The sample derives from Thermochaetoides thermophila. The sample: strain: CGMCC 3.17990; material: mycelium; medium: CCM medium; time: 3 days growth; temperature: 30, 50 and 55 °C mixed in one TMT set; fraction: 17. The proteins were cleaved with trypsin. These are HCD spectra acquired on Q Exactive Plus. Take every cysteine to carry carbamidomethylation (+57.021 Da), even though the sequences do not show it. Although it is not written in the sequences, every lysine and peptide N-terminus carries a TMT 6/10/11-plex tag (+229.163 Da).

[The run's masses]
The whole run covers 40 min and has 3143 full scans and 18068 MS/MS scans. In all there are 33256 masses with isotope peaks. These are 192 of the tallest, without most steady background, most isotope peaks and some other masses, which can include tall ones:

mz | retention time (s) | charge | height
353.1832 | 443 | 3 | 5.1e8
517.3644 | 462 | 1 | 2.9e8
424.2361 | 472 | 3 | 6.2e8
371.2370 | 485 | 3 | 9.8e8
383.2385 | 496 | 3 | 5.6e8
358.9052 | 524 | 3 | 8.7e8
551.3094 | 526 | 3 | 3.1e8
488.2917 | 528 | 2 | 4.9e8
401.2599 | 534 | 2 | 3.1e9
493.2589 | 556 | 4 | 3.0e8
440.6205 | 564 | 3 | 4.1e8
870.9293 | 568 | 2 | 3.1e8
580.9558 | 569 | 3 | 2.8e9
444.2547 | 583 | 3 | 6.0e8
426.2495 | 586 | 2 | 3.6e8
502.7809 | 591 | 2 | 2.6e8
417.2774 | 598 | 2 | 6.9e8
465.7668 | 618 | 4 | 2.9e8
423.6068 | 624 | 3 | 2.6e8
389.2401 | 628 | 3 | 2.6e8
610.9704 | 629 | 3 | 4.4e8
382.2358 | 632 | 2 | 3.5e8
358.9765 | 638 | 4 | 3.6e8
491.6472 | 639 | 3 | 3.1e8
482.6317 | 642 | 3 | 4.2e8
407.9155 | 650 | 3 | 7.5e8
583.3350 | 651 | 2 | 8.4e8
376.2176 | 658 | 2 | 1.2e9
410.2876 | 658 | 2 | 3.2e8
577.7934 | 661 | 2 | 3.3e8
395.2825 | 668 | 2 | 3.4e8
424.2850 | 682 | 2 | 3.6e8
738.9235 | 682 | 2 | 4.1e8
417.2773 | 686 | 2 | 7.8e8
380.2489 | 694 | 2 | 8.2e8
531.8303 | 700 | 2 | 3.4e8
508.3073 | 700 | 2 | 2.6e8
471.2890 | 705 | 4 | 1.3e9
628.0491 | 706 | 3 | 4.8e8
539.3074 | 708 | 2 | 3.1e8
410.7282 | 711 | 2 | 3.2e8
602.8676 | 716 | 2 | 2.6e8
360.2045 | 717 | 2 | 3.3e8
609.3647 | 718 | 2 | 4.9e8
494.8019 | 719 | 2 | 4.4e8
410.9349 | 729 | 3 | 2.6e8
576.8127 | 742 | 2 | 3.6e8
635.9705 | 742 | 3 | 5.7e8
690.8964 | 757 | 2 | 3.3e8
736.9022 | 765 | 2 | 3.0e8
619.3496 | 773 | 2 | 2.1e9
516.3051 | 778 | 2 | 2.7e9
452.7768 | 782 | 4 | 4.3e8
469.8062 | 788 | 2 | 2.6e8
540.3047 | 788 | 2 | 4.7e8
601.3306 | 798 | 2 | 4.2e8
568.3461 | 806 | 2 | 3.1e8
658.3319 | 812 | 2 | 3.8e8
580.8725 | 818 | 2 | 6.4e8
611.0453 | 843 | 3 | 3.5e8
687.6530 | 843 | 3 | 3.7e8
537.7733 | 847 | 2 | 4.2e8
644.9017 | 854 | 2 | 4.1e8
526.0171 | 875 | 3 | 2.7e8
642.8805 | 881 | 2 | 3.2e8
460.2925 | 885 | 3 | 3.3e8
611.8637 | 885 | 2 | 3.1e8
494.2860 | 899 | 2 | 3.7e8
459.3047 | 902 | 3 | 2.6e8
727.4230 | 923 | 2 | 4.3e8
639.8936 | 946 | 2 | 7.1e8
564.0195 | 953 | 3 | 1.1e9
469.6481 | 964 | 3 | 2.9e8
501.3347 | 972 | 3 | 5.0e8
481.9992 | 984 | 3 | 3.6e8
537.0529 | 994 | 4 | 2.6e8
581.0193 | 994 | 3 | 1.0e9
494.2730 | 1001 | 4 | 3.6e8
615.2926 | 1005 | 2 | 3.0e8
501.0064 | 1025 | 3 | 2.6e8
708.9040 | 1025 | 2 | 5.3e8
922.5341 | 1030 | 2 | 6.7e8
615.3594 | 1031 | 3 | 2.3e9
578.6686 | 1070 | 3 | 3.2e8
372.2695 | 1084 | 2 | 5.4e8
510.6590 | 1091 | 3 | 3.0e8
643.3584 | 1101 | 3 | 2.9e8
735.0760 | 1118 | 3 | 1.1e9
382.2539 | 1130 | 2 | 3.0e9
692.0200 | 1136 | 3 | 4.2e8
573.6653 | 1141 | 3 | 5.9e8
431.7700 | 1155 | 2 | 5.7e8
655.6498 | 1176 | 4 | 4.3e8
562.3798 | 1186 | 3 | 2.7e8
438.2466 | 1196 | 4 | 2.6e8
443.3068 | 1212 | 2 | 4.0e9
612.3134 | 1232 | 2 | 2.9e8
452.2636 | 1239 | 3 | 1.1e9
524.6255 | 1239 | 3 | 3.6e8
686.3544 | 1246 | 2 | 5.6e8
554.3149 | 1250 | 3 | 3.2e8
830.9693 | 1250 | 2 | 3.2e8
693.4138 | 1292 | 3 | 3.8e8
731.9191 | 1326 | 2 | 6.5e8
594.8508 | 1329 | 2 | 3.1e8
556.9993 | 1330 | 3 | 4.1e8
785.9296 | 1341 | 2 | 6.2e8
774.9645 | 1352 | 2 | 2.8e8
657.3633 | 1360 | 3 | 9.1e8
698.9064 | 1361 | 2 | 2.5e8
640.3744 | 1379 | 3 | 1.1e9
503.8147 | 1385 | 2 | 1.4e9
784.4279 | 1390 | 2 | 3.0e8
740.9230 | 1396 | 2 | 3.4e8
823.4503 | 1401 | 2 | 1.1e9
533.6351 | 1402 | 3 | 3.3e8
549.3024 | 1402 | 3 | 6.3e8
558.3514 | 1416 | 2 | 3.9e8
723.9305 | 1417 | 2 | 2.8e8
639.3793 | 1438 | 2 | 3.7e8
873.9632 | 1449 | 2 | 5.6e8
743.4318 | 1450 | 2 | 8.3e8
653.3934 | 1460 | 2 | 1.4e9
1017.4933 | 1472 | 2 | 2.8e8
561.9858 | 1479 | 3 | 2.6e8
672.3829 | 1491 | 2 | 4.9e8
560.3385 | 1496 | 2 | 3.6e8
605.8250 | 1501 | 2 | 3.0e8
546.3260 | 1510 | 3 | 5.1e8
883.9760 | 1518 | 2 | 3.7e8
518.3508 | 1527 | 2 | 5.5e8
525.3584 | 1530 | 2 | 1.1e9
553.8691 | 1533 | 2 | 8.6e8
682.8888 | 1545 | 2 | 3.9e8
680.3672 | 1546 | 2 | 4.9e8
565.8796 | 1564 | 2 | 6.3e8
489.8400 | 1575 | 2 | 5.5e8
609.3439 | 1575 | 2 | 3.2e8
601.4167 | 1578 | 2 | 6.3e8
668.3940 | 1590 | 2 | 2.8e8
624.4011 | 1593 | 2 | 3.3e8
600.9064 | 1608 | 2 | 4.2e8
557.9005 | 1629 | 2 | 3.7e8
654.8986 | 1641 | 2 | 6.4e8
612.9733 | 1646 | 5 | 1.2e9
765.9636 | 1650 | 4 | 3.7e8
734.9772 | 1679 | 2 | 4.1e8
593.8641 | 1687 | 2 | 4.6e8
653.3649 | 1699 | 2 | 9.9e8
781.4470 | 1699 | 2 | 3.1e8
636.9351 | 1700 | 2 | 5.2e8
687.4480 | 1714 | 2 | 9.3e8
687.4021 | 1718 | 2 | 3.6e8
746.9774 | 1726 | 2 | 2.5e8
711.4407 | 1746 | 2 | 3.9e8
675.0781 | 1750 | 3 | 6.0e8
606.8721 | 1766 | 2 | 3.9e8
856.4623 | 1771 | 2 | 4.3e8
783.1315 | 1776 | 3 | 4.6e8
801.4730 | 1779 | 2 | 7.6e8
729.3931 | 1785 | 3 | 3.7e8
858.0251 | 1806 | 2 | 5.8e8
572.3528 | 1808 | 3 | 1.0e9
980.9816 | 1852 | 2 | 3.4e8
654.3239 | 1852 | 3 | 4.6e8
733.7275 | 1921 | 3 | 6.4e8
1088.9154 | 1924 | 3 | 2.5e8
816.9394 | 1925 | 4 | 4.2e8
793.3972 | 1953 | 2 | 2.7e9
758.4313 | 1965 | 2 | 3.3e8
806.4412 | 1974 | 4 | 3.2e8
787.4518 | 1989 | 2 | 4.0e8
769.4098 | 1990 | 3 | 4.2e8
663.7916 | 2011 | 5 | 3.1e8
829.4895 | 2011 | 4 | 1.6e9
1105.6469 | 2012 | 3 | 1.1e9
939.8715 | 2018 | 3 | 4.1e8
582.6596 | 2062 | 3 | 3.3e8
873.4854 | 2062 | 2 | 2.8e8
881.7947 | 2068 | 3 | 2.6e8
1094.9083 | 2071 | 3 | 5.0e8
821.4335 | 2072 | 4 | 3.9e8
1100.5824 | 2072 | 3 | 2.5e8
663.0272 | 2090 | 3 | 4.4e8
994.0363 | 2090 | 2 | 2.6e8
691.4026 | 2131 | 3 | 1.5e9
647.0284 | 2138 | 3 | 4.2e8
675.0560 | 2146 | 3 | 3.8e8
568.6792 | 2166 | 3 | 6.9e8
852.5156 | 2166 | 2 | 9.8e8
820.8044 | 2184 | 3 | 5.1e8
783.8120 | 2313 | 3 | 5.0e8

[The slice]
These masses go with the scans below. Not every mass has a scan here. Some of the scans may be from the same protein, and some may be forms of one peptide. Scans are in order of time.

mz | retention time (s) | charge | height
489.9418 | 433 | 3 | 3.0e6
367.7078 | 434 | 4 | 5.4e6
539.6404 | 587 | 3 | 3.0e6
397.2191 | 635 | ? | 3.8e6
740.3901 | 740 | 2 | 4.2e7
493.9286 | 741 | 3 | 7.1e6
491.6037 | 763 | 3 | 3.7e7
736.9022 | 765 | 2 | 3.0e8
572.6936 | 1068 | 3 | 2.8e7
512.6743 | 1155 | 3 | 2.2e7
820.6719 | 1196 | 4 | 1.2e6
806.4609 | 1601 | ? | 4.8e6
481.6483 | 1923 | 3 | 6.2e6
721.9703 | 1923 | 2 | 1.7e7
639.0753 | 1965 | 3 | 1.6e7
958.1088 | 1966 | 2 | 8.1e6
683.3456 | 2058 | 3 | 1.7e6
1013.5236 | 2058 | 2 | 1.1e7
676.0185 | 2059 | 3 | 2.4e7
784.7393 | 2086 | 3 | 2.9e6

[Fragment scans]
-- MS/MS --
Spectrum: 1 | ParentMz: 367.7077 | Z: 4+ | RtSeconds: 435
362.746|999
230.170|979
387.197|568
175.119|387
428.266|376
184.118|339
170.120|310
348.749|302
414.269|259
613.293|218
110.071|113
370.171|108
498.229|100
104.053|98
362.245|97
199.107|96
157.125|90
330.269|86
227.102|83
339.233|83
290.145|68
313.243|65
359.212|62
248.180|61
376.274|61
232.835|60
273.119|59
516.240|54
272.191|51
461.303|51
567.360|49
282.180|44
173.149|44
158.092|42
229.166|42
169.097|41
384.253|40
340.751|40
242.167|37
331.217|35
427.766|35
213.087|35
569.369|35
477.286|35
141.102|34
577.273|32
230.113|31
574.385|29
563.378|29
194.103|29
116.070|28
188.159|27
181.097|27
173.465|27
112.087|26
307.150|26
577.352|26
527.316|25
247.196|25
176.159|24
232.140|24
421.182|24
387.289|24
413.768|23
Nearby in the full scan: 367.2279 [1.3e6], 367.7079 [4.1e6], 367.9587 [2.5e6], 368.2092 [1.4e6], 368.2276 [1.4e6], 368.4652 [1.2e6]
ID: HKMPEPDR (secure)
Source protein: Uncharacterized protein (CTHT_0032450, G0S569, Chaetomium thermophilum)
Annotated peaks:
| m/z | ion |
|---|---|
| 104.053 | imm(M) |
| 110.071 | imm(H) |
| 112.087 | imm(R-17) |
| 158.092 | y1-17 |
| 175.119 | y1 |
| 184.118 | b1^2 |
| 194.103 | y3^2 |
| 199.107 | PE-28 internal |
| 213.087 | PD internal |
| 227.102 | PE internal |
| 230.170 | cleaved tag |
| 242.167 | b2^3 |
| 273.119 | y2-17 |
| 290.145 | y2 |
| 307.150 | y5^2 |
| 339.233 | a1 |
| 362.746 | b2^2 |
| 370.171 | y3-17 |
| 387.197 | y3 |
| 428.266 | b3^2 |
| 498.229 | y4-18 |
| 516.240 | y4 |
| 613.293 | y5 |

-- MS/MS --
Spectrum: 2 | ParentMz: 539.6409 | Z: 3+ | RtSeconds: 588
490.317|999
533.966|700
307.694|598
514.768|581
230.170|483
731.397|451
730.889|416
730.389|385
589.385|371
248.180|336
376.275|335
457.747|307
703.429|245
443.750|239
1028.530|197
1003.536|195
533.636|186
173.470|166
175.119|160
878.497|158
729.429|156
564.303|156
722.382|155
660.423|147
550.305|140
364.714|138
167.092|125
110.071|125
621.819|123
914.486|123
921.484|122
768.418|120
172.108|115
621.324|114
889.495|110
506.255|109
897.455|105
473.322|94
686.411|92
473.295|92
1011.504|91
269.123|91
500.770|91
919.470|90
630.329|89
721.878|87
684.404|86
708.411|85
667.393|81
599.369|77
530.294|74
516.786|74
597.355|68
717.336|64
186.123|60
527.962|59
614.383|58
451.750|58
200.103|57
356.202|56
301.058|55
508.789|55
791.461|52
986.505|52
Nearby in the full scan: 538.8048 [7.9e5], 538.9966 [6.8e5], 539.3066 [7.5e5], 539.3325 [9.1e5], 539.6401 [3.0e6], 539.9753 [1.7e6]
ID: RLN[Deamidated]NGENVNK (secure)
Source protein: SH3b domain-containing protein (CTHT_0004310, G0RZV2, Chaetomium thermophilum)
Annotated peaks:
| m/z | ion |
|---|---|
| 230.170 | cleaved tag |
| 307.694 | b3^2 |
| 356.202 | b4-17^2 |
| 364.714 | b4^2 |
| 376.275 | y1 |
| 457.747 | b6^2 |
| 473.295 | y2-17 |
| 490.317 | y2 |
| 506.255 | b7-17^2 |
| 514.768 | b7^2 |
| 533.636 | prec-18^3 |
| 533.966 | prec-17^3 |
| 564.303 | b8^2 |
| 589.385 | y3 |
| 597.355 | b3-17 |
| 614.383 | b3 |
| 621.324 | b9^2 |
| 621.819 | b9^2 iso1 |
| 703.429 | y4 |
| 768.418 | b5-17 |
| 889.495 | y6 |
| 897.455 | b6-17 |
| 914.486 | b6 |
| 986.505 | y7-17 |
| 1003.536 | y7 |
| 1011.504 | b7-17 |
| 1028.530 | b7 |

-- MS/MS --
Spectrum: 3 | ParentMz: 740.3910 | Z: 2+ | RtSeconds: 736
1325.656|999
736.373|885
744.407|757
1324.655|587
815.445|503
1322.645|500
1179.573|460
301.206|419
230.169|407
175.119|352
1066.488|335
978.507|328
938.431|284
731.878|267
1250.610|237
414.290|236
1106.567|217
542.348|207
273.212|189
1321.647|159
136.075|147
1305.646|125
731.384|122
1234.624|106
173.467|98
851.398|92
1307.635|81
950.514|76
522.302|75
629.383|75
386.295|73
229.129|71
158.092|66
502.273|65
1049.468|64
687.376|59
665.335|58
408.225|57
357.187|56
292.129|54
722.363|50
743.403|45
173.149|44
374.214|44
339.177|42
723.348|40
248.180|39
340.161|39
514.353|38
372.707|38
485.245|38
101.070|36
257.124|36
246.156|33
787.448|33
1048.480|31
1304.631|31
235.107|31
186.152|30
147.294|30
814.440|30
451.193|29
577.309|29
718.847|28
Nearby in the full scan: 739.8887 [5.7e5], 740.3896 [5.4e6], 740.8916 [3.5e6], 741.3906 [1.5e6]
ID: ALQSDAYQQAR (secure)
Source protein: Translocation protein SEC62 (CTHT_0038490, G0S8L3, Chaetomium thermophilum)
Annotated peaks:
| m/z | ion |
|---|---|
| 101.070 | imm(Q) |
| 136.075 | imm(Y) |
| 158.092 | y1-17 |
| 175.119 | y1 |
| 229.129 | y2-17 |
| 230.169 | cleaved tag |
| 235.107 | AY internal |
| 246.156 | y2 |
| 257.124 | QQ internal |
| 273.212 | a1 |
| 292.129 | YQ internal |
| 301.206 | b1 |
| 357.187 | y3-17 |
| 374.214 | y3 |
| 386.295 | a2 |
| 414.290 | b2 |
| 485.245 | y4-17 |
| 502.273 | y4 |
| 514.353 | a3 |
| 542.348 | b3 |
| 629.383 | b4 |
| 665.335 | y5 |
| 731.384 | prec-18^2 |
| 731.878 | prec-17^2 |
| 736.373 | y6 |
| 744.407 | b5 |
| 787.448 | a6 |
| 815.445 | b6 |
| 851.398 | y7 |
| 938.431 | y8 |
| 950.514 | a7 |
| 978.507 | b7 |
| 1048.480 | y9-18 |
| 1049.468 | y9-17 |
| 1066.488 | y9 |
| 1106.567 | b8 |
| 1179.573 | y10 |
| 1234.624 | b9 |

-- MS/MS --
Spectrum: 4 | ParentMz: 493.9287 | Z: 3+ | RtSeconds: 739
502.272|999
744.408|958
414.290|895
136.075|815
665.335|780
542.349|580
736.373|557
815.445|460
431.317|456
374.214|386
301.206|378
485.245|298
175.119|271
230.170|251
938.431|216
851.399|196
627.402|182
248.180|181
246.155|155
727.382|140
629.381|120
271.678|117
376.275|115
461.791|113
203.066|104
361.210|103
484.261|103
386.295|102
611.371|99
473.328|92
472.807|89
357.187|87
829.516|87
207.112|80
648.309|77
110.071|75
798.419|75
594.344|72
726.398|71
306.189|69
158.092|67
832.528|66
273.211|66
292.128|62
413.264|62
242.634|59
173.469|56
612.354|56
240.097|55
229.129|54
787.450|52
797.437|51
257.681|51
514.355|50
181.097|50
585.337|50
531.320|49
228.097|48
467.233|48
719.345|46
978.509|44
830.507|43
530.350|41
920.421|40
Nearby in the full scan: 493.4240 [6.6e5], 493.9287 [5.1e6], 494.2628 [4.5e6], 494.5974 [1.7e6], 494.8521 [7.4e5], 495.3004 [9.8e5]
The same neutral mass as scan 3, at another charge and at about the same time. The peaks in common include that scan's y1, y2, y3, y4, y5, y6, y7 and y8.
ID: ALQSDAYQQAR (secure)
Source protein: Translocation protein SEC62 (CTHT_0038490, G0S8L3, Chaetomium thermophilum)
Annotated peaks:
| m/z | ion |
|---|---|
| 136.075 | imm(Y) |
| 158.092 | y1-17 |
| 175.119 | y1 |
| 203.066 | SD internal |
| 229.129 | y2-17 |
| 230.170 | cleaved tag |
| 246.155 | y2 |
| 273.211 | a1 |
| 292.128 | YQ internal |
| 301.206 | b1 |
| 357.187 | y3-17 |
| 374.214 | y3 |
| 386.295 | a2 |
| 414.290 | b2 |
| 484.261 | y4-18 |
| 485.245 | y4-17 |
| 502.272 | y4 |
| 514.355 | a3 |
| 542.349 | b3 |
| 611.371 | b4-18 |
| 612.354 | b4-17 |
| 629.381 | b4 |
| 648.309 | y5-17 |
| 665.335 | y5 |
| 719.345 | y6-17 |
| 726.398 | b5-18 |
| 727.382 | b5-17 |
| 736.373 | y6 |
| 744.408 | b5 |
| 787.450 | a6 |
| 797.437 | b6-18 |
| 798.419 | b6-17 |
| 815.445 | b6 |
| 851.399 | y7 |
| 920.421 | y8-18 |
| 938.431 | y8 |
| 978.509 | b7 |

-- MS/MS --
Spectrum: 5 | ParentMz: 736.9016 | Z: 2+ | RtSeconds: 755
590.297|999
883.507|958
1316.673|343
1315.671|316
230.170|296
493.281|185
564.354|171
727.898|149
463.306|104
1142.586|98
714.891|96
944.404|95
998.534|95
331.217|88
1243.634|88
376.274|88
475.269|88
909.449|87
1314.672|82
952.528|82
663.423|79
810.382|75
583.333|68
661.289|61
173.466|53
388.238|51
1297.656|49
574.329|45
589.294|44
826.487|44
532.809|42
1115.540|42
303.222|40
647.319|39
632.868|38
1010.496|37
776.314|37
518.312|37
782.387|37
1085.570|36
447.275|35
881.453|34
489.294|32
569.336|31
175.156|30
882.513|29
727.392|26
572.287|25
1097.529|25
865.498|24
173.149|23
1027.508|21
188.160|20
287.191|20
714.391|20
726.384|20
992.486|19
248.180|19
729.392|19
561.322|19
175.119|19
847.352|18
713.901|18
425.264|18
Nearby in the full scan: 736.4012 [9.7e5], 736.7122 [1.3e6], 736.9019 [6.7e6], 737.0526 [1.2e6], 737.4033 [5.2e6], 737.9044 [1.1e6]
ID: TGSN[Deamidated]GYVTSK (secure)
Source protein: SH3b domain-containing protein (CTHT_0004310, G0RZV2, Chaetomium thermophilum)
Annotated peaks:
| m/z | ion |
|---|---|
| 230.170 | cleaved tag |
| 303.222 | a1 |
| 331.217 | b1 |
| 376.274 | y1 |
| 388.238 | b2 |
| 447.275 | a3 |
| 463.306 | y2 |
| 475.269 | b3 |
| 564.354 | y3 |
| 572.287 | b4-18 |
| 590.297 | b4 |
| 647.319 | b5 |
| 663.423 | y4 |
| 727.898 | prec-18^2 |
| 782.387 | a6 |
| 810.382 | b6 |
| 826.487 | y5 |
| 865.498 | y6-18 |
| 881.453 | a7 |
| 883.507 | y6 |
| 909.449 | b7 |
| 992.486 | b8-18 |
| 998.534 | y7 |
| 1010.496 | b8 |
| 1085.570 | y8 |
| 1097.529 | b9 |
| 1142.586 | y9 |

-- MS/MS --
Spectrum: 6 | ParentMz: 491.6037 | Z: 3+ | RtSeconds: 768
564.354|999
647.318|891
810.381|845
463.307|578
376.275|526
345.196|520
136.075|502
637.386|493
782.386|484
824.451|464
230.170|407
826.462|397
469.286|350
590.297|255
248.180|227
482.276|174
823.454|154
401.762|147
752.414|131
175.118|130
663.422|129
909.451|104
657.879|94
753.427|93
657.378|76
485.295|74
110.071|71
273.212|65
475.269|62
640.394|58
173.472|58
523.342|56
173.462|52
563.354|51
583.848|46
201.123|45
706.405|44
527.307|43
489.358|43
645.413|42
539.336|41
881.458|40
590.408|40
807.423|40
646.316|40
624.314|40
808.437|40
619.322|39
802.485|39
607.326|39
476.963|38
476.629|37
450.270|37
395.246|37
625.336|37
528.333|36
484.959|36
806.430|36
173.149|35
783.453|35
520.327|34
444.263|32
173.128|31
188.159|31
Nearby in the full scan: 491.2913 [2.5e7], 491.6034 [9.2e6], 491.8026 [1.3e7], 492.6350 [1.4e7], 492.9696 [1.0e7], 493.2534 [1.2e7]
The same neutral mass as scan 5, in a different charge state and at about the same time. Recurring here: scan 5's b4, b5, b6, b7, y1, y2, y3 and y4.
ID: TGSN[Deamidated]GYVTSK (secure)
Source protein: SH3b domain-containing protein (CTHT_0004310, G0RZV2, Chaetomium thermophilum)
Annotated peaks:
| m/z | ion |
|---|---|
| 136.075 | imm(Y) |
| 173.128 | VT-28 internal |
| 201.123 | VT internal |
| 230.170 | cleaved tag |
| 376.275 | y1 |
| 463.307 | y2 |
| 475.269 | b3 |
| 564.354 | y3 |
| 590.297 | b4 |
| 619.322 | a5 |
| 645.413 | y4-18 |
| 647.318 | b5 |
| 663.422 | y4 |
| 782.386 | a6 |
| 810.381 | b6 |
| 881.458 | a7 |
| 909.451 | b7 |

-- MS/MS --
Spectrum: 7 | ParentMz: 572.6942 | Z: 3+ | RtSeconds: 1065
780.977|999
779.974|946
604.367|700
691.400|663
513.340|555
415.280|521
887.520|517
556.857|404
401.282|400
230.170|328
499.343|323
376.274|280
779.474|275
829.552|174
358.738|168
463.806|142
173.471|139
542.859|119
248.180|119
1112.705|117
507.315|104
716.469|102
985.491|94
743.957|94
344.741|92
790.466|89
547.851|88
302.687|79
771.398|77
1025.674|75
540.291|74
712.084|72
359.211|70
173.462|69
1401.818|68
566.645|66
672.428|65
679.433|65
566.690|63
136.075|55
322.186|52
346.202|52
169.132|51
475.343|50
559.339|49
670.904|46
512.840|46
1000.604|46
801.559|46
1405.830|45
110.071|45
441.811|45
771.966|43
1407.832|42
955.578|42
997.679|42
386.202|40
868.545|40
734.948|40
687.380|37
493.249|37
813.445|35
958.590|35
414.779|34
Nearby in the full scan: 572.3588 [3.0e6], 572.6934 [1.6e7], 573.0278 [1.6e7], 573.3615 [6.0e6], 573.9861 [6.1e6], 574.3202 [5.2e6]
ID: EKLPVSPMK (secure)
Source protein: Uncharacterized protein (CTHT_0022920, G0S4I2, Chaetomium thermophilum)
Annotated peaks:
| m/z | ion |
|---|---|
| 230.170 | cleaved tag |
| 302.687 | y3^2 |
| 346.202 | y4^2 |
| 358.738 | b2^2 |
| 359.211 | b1 |
| 376.274 | y1 |
| 415.280 | b3^2 |
| 463.806 | b4^2 |
| 507.315 | y2 |
| 513.340 | b5^2 |
| 547.851 | b6-18^2 |
| 556.857 | b6^2 |
| 566.690 | prec-18^3 |
| 604.367 | y3 |
| 670.904 | b8^2 |
| 679.433 | y8^2 |
| 691.400 | y4 |
| 716.469 | b2 |
| 790.466 | y5 |
| 801.559 | a3 |
| 829.552 | b3 |
| 887.520 | y6 |
| 997.679 | a5 |
| 1000.604 | y7 |
| 1025.674 | b5 |
| 1112.705 | b6 |

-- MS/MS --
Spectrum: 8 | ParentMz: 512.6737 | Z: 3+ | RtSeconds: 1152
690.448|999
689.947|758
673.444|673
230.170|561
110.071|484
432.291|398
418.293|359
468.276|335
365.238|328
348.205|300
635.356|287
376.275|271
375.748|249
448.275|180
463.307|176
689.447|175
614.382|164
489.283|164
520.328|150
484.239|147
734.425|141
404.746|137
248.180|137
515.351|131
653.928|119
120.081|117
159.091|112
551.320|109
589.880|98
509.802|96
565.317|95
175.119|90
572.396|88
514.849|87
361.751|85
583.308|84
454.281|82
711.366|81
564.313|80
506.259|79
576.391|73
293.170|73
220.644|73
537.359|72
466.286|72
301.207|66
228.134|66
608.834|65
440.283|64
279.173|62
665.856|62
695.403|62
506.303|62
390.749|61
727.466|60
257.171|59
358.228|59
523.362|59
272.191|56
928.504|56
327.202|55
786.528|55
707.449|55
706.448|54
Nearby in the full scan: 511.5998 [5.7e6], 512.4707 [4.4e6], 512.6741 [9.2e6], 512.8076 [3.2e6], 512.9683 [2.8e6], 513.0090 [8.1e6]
ID: YKIPLSK (secure)
Source protein: SH3b domain-containing protein (CTHT_0004310, G0RZV2, Chaetomium thermophilum)
Annotated peaks:
| m/z | ion |
|---|---|
| 230.170 | cleaved tag |
| 365.238 | a1 |
| 375.748 | b2^2 |
| 376.275 | y1 |
| 432.291 | b3^2 |
| 463.307 | y2 |
| 537.359 | b5^2 |
| 572.396 | y6^2 |
| 576.391 | y3 |
| 673.444 | y4 |
| 786.528 | y5 |

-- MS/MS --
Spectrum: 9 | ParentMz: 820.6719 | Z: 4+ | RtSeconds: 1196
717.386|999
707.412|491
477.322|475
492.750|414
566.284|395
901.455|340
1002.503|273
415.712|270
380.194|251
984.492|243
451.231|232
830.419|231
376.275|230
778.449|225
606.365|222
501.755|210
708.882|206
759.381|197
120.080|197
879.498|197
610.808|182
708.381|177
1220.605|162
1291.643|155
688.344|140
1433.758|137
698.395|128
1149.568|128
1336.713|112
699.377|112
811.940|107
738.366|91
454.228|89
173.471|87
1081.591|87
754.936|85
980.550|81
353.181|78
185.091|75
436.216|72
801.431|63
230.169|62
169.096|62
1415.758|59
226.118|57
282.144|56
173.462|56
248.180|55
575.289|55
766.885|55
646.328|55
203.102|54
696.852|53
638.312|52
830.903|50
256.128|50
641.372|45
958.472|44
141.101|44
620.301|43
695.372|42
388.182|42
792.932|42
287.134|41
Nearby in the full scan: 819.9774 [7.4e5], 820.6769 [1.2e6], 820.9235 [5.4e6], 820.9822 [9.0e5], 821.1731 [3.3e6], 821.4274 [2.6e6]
ID: EGSANAAATFAATTGQPAPPSATTTATETK (secure)
Source protein: Translocation protein SEC62 (CTHT_0038490, G0S8L3, Chaetomium thermophilum)
Annotated peaks:
| m/z | ion |
|---|---|
| 120.080 | imm(F) |
| 141.101 | PA-28 internal |
| 169.096 | PA internal |
| 185.091 | PS internal |
| 203.102 | TT internal |
| 226.118 | QP internal |
| 230.169 | cleaved tag |
| 256.128 | PSA internal |
| 282.144 | PPS internal |
| 287.134 | TGQ internal |
| 353.181 | APPS internal |
| 376.275 | y1 |
| 388.182 | TTGQ internal |
| 454.228 | PPSAT internal |
| 477.322 | y2 |
| 606.365 | y3 |
| 688.344 | b5 |
| 707.412 | y4 |
| 708.381 | y12-18^2 |
| 708.882 | y12-18^2 iso1 |
| 717.386 | y12^2 |
| 759.381 | b6 |
| 778.449 | y5 |
| 801.431 | y14^2 |
| 830.419 | b7 |
| 879.498 | y6 |
| 901.455 | b8 |
| 980.550 | y7 |
| 984.492 | b9-18 |
| 1002.503 | b9 |
| 1081.591 | y8 |
| 1149.568 | b10 |
| 1220.605 | b11 |
| 1291.643 | b12 |
| 1336.713 | y11 |
| 1415.758 | y12-18 |
| 1433.758 | y12 |

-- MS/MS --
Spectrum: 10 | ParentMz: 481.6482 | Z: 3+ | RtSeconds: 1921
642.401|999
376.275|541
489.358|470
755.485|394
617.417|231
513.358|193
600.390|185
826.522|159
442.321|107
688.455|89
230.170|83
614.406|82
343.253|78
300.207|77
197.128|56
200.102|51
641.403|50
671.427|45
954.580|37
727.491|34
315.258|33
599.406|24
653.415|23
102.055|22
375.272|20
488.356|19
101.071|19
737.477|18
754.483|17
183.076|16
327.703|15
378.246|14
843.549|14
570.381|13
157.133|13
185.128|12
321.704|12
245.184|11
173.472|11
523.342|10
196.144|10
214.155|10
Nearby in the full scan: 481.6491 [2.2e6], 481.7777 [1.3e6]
ID: IVAELAQLK (secure)
Source protein: Sugar phosphate phosphatase (CTHT_0068600, G0SH40, Chaetomium thermophilum)
Annotated peaks:
| m/z | ion |
|---|---|
| 101.071 | imm(Q) |
| 102.055 | imm(E) |
| 157.133 | LA-28 internal |
| 185.128 | LA internal |
| 200.102 | AQ internal |
| 230.170 | cleaved tag |
| 245.184 | y2^2 |
| 315.258 | a1 |
| 343.253 | b1 |
| 376.275 | y1 |
| 442.321 | b2 |
| 489.358 | y2 |
| 513.358 | b3 |
| 599.406 | y3-18 |
| 600.390 | y3-17 |
| 614.406 | a4 |
| 617.417 | y3 |
| 642.401 | b4 |
| 671.427 | y4-17 |
| 688.455 | y4 |
| 727.491 | a5 |
| 737.477 | b5-18 |
| 755.485 | b5 |
| 826.522 | b6 |
| 954.580 | b7 |

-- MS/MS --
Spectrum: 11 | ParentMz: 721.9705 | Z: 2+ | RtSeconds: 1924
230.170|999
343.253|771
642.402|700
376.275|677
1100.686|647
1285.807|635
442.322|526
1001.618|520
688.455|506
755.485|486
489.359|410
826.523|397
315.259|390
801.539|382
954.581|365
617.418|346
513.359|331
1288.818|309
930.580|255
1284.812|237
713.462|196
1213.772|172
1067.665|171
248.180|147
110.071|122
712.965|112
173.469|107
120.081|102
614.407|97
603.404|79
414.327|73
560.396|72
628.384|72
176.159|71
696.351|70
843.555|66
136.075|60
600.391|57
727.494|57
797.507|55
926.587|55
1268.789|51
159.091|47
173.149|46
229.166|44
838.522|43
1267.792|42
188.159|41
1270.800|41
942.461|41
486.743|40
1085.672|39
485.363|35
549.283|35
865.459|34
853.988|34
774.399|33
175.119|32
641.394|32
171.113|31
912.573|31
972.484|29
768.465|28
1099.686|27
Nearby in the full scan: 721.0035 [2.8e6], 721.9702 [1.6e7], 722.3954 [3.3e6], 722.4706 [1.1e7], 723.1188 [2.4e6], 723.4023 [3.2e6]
The same neutral mass as scan 10, in a different charge state and at about the same time. The peaks in common include scan 10's b4, b5, b6, b7, y1, y2, y3 and y4.
ID: IVAELAQLK (secure)
Source protein: Sugar phosphate phosphatase (CTHT_0068600, G0SH40, Chaetomium thermophilum)
Annotated peaks:
| m/z | ion |
|---|---|
| 171.113 | VA internal |
| 230.170 | cleaved tag |
| 315.259 | a1 |
| 343.253 | b1 |
| 376.275 | y1 |
| 414.327 | a2 |
| 442.322 | b2 |
| 485.363 | a3 |
| 489.359 | y2 |
| 513.359 | b3 |
| 600.391 | y3-17 |
| 614.407 | a4 |
| 617.418 | y3 |
| 642.402 | b4 |
| 688.455 | y4 |
| 712.965 | prec-18^2 |
| 713.462 | prec-17^2 |
| 727.494 | a5 |
| 755.485 | b5 |
| 801.539 | y5 |
| 826.523 | b6 |
| 912.573 | y6-18 |
| 926.587 | a7 |
| 930.580 | y6 |
| 954.581 | b7 |
| 1001.618 | y7 |
| 1067.665 | b8 |
| 1100.686 | y8 |

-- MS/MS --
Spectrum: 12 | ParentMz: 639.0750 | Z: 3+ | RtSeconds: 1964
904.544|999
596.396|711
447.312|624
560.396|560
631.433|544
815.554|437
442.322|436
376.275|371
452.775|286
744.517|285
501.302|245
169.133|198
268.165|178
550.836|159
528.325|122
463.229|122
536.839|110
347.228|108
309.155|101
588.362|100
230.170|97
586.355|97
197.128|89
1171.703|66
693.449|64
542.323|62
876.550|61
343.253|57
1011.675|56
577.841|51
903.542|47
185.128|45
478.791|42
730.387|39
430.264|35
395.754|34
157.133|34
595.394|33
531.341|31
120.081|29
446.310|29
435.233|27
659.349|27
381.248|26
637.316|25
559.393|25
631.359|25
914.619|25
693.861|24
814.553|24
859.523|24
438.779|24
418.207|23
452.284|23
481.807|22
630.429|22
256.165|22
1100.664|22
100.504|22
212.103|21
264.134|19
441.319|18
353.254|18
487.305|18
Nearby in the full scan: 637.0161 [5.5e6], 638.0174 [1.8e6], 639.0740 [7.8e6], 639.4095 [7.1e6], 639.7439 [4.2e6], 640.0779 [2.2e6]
ID: IVPGPPNPVAIALAK (secure)
Source protein: Translocation protein SEC62 (CTHT_0038490, G0S8L3, Chaetomium thermophilum)
Annotated peaks:
| m/z | ion |
|---|---|
| 157.133 | AI-28 internal |
| 169.133 | VP-28 internal |
| 185.128 | AI internal |
| 197.128 | VP internal |
| 212.103 | PN internal |
| 230.170 | cleaved tag |
| 256.165 | AIA internal |
| 268.165 | PVA internal |
| 309.155 | PPN internal |
| 343.253 | b1 |
| 376.275 | y1 |
| 381.248 | PVAI internal |
| 442.322 | b2 |
| 447.312 | y2 |
| 452.284 | PVAIA internal |
| 463.229 | PGPPN internal |
| 560.396 | y3 |
| 596.396 | b4 |
| 631.433 | y4 |
| 693.449 | b5 |
| 744.517 | y5 |
| 815.554 | y6 |
| 876.550 | a7 |
| 904.544 | b7 |
| 914.619 | y7 |
| 1011.675 | y8 |
| 1100.664 | b9 |
| 1171.703 | b10 |

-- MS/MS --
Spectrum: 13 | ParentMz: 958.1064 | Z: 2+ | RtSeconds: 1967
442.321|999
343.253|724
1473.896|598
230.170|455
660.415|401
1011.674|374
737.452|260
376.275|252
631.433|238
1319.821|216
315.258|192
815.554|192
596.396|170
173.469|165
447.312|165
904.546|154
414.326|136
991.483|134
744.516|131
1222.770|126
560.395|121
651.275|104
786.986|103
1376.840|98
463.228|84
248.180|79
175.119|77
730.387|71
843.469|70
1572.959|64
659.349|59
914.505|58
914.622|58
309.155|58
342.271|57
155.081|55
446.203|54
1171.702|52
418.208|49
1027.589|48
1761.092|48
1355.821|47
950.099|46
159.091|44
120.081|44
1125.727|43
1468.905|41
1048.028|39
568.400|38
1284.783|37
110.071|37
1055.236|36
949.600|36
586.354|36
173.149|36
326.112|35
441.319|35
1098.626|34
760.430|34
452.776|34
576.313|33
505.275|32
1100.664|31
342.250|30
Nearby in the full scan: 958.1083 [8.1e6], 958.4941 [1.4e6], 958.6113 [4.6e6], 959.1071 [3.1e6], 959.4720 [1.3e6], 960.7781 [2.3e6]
Same neutral mass as scan 12, at another charge and at about the same time. The peaks in common include scan 12's y1, y2, y3, y4, y5, y6, y7 and y8.
ID: IVPGPPNPVAIALAK (secure)
Source protein: Translocation protein SEC62 (CTHT_0038490, G0S8L3, Chaetomium thermophilum)
Annotated peaks:
| m/z | ion |
|---|---|
| 155.081 | PG internal |
| 230.170 | cleaved tag |
| 309.155 | PPN internal |
| 315.258 | a1 |
| 343.253 | b1 |
| 376.275 | y1 |
| 414.326 | a2 |
| 442.321 | b2 |
| 447.312 | y2 |
| 463.228 | PGPPN internal |
| 505.275 | PPNPV internal |
| 560.395 | y3 |
| 568.400 | a4 |
| 576.313 | PPNPVA internal |
| 596.396 | b4 |
| 631.433 | y4 |
| 660.415 | y11^2 |
| 737.452 | y13^2 |
| 744.516 | y5 |
| 786.986 | y14^2 |
| 815.554 | y6 |
| 904.546 | b7 |
| 914.622 | y7 |
| 949.600 | prec-17^2 |
| 950.099 | prec-17^2 iso1 |
| 1011.674 | y8 |
| 1100.664 | b9 |
| 1171.702 | b10 |
| 1222.770 | y10 |
| 1284.783 | b11 |
| 1319.821 | y11 |
| 1355.821 | b12 |
| 1376.840 | y12 |
| 1468.905 | b13 |
| 1473.896 | y13 |
| 1572.959 | y14 |

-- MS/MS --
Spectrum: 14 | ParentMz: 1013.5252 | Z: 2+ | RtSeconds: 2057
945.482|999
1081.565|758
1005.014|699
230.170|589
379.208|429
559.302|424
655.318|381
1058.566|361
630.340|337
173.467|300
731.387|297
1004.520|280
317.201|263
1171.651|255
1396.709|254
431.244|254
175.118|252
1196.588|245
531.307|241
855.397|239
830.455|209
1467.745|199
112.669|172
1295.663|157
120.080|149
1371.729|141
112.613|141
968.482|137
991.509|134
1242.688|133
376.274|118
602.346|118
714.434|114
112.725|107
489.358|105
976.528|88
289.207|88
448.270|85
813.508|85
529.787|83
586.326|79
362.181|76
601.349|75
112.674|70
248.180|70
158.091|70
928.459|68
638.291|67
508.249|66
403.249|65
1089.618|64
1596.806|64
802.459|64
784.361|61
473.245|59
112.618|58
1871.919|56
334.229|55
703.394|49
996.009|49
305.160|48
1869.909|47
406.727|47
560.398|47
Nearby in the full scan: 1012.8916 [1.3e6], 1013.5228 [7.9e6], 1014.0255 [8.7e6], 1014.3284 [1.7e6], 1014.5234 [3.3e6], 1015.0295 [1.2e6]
ID: SNQATVDLIAEFEGFR (secure)
Source protein: SH3b domain-containing protein (CTHT_0004310, G0RZV2, Chaetomium thermophilum)
Annotated peaks:
| m/z | ion |
|---|---|
| 120.080 | imm(F) |
| 158.091 | y1-17 |
| 175.118 | y1 |
| 230.170 | cleaved tag |
| 289.207 | a1 |
| 305.160 | y2-17 |
| 317.201 | b1 |
| 362.181 | y3-17 |
| 379.208 | y3 |
| 403.249 | a2 |
| 431.244 | b2 |
| 508.249 | y4 |
| 531.307 | a3 |
| 559.302 | b3 |
| 602.346 | a4 |
| 630.340 | b4 |
| 638.291 | y5-17 |
| 655.318 | y5 |
| 703.394 | a5 |
| 731.387 | b5 |
| 784.361 | y6 |
| 802.459 | a6 |
| 830.455 | b6 |
| 855.397 | y7 |
| 928.459 | b7-17 |
| 945.482 | b7 |
| 968.482 | y8 |
| 1004.520 | prec-18^2 |
| 1005.014 | prec-17^2 |
| 1058.566 | b8 |
| 1081.565 | y9 |
| 1171.651 | b9 |
| 1196.588 | y10 |
| 1242.688 | b10 |
| 1295.663 | y11 |
| 1371.729 | b11 |
| 1396.709 | y12 |
| 1467.745 | y13 |

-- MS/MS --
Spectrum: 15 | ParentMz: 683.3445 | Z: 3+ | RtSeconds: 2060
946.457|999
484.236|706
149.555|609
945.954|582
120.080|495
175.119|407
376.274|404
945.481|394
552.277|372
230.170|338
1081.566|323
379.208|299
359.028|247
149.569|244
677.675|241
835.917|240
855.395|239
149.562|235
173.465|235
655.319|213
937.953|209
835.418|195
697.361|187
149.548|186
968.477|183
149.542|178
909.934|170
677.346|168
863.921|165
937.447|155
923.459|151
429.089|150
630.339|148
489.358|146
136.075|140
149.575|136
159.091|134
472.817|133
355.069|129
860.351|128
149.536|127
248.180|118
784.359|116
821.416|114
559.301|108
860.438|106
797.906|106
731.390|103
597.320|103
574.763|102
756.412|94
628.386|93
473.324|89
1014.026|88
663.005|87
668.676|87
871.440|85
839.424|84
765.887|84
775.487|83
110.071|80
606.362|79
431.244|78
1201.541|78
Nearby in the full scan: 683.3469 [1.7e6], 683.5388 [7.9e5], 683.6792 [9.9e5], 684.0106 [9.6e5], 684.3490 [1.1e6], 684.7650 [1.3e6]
Relative to scan 14, this peptide measures about 21.98 Da heavier. The peaks in common include that scan's b5, y1, y3, y5, y6, y7, y8 and y9.
ID: SNQATVDLIAEFEGFR with a sodium ion in place of a proton (+21.982 Da); the site is not settled (probable)
Source protein: SH3b domain-containing protein (CTHT_0004310, G0RZV2, Chaetomium thermophilum)
Annotated peaks:
| m/z | ion |
|---|---|
| 120.080 | imm(F) |
| 175.119 | y1 |
| 230.170 | cleaved tag |
| 379.208 | y3 |
| 431.244 | b2 |
| 559.301 | b3 |
| 630.339 | b4 |
| 655.319 | y5 |
| 677.346 | prec-18^3 |
| 677.675 | prec-17^3 |
| 731.390 | b5 |
| 784.359 | y6 |
| 855.395 | y7 |
| 968.477 | y8 |
| 1081.566 | y9 |
| 1201.541 | y10-17 |

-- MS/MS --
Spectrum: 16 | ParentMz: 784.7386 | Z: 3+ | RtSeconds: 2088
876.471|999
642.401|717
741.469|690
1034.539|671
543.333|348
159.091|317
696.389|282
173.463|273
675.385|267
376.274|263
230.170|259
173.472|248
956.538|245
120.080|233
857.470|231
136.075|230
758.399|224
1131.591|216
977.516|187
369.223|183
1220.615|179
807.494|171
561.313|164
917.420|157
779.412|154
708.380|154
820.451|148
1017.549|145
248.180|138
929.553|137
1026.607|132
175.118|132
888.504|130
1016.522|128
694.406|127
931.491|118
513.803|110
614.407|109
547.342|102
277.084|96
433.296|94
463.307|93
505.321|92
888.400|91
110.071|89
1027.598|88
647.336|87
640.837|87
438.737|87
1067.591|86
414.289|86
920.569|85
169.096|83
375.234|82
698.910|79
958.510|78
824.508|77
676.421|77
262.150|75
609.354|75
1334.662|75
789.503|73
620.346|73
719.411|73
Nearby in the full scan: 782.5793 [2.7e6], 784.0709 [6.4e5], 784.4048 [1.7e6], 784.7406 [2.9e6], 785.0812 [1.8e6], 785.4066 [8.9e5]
ID: AIEVVM[Oxidation]ENWGTPAFWLSR selected as M+1 (secure)
Source protein: Actin-related protein 4 (CTHT_0055020, G0SBW4, Chaetomium thermophilum)
Annotated peaks:
| m/z | ion |
|---|---|
| 120.080 | imm(F) |
| 159.091 | imm(W) |
| 169.096 | PA internal |
| 175.118 | y1 |
| 230.170 | cleaved tag |
| 262.150 | y2 |
| 277.084 | M[Oxidation]E internal |
| 375.234 | y3 |
| 414.289 | b2 |
| 438.737 | y7^2 |
| 543.333 | b3 |
| 561.313 | y4 |
| 614.407 | a4 |
| 642.401 | b4 |
| 708.380 | y5 |
| 741.469 | b5 |
| 779.412 | y6 |
| 824.508 | b6-64 |
| 876.471 | y7 |
| 888.504 | b6 |
| 977.516 | y8 |
| 1016.522 | y9-18 |
| 1017.549 | b7 |
| 1034.539 | y9 |
| 1067.591 | b8-64 |
| 1131.591 | b8 |
| 1220.615 | y10 |
| 1334.662 | y11 |

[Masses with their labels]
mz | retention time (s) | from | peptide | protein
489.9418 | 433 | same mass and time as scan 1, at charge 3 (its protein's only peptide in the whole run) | HKMPEPDR | Uncharacterized protein (G0S569) (rests on one peptide)
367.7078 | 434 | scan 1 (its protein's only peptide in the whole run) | HKMPEPDR | Uncharacterized protein (G0S569) (rests on one peptide)
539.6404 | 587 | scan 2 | RLN[Deamidated]NGENVNK | SH3b domain-containing protein (G0RZV2)
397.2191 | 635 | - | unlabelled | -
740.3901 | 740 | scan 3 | ALQSDAYQQAR | Translocation protein SEC62 (G0S8L3)
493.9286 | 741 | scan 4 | ALQSDAYQQAR | Translocation protein SEC62 (G0S8L3)
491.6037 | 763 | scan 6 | TGSN[Deamidated]GYVTSK | SH3b domain-containing protein (G0RZV2)
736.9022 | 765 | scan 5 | TGSN[Deamidated]GYVTSK | SH3b domain-containing protein (G0RZV2)
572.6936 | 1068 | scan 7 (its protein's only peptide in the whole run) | EKLPVSPMK | Uncharacterized protein (G0S4I2) (rests on one peptide)
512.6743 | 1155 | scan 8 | YKIPLSK | SH3b domain-containing protein (G0RZV2)
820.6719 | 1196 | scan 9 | EGSANAAATFAATTGQPAPPSATTTATETK | Translocation protein SEC62 (G0S8L3)
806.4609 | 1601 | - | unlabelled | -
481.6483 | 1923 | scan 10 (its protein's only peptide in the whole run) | IVAELAQLK | Sugar phosphate phosphatase (G0SH40) (rests on one peptide)
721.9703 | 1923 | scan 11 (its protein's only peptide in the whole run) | IVAELAQLK | Sugar phosphate phosphatase (G0SH40) (rests on one peptide)
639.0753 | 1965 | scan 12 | IVPGPPNPVAIALAK | Translocation protein SEC62 (G0S8L3)
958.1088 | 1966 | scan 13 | IVPGPPNPVAIALAK | Translocation protein SEC62 (G0S8L3)
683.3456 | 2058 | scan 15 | SNQATVDLIAEFEGFR, carrying a sodium ion in place of a proton (+21.982 Da) at an undetermined site | SH3b domain-containing protein (G0RZV2)
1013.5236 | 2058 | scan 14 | SNQATVDLIAEFEGFR | SH3b domain-containing protein (G0RZV2)
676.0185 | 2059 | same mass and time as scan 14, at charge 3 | SNQATVDLIAEFEGFR | SH3b domain-containing protein (G0RZV2)
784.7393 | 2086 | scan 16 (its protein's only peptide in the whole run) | AIEVVM[Oxidation]ENWGTPAFWLSR selected as M+1 | Actin-related protein 4 (G0SBW4) (rests on one peptide)

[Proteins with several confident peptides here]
- Scans 2, 5, 6, 8, 14 and 15: 4 peptides of SH3b domain-containing protein (CTHT_0004310, G0RZV2, Chaetomium thermophilum). These scans cover residues 81-90, 104-119, 148-154 and 210-219 of its 263 residues.
- Scans 3, 4, 9, 12 and 13: 3 peptides of Translocation protein SEC62 (CTHT_0038490, G0S8L3, Chaetomium thermophilum). These scans cover residues 138-152, 182-192 and 370-399 of its 423 residues.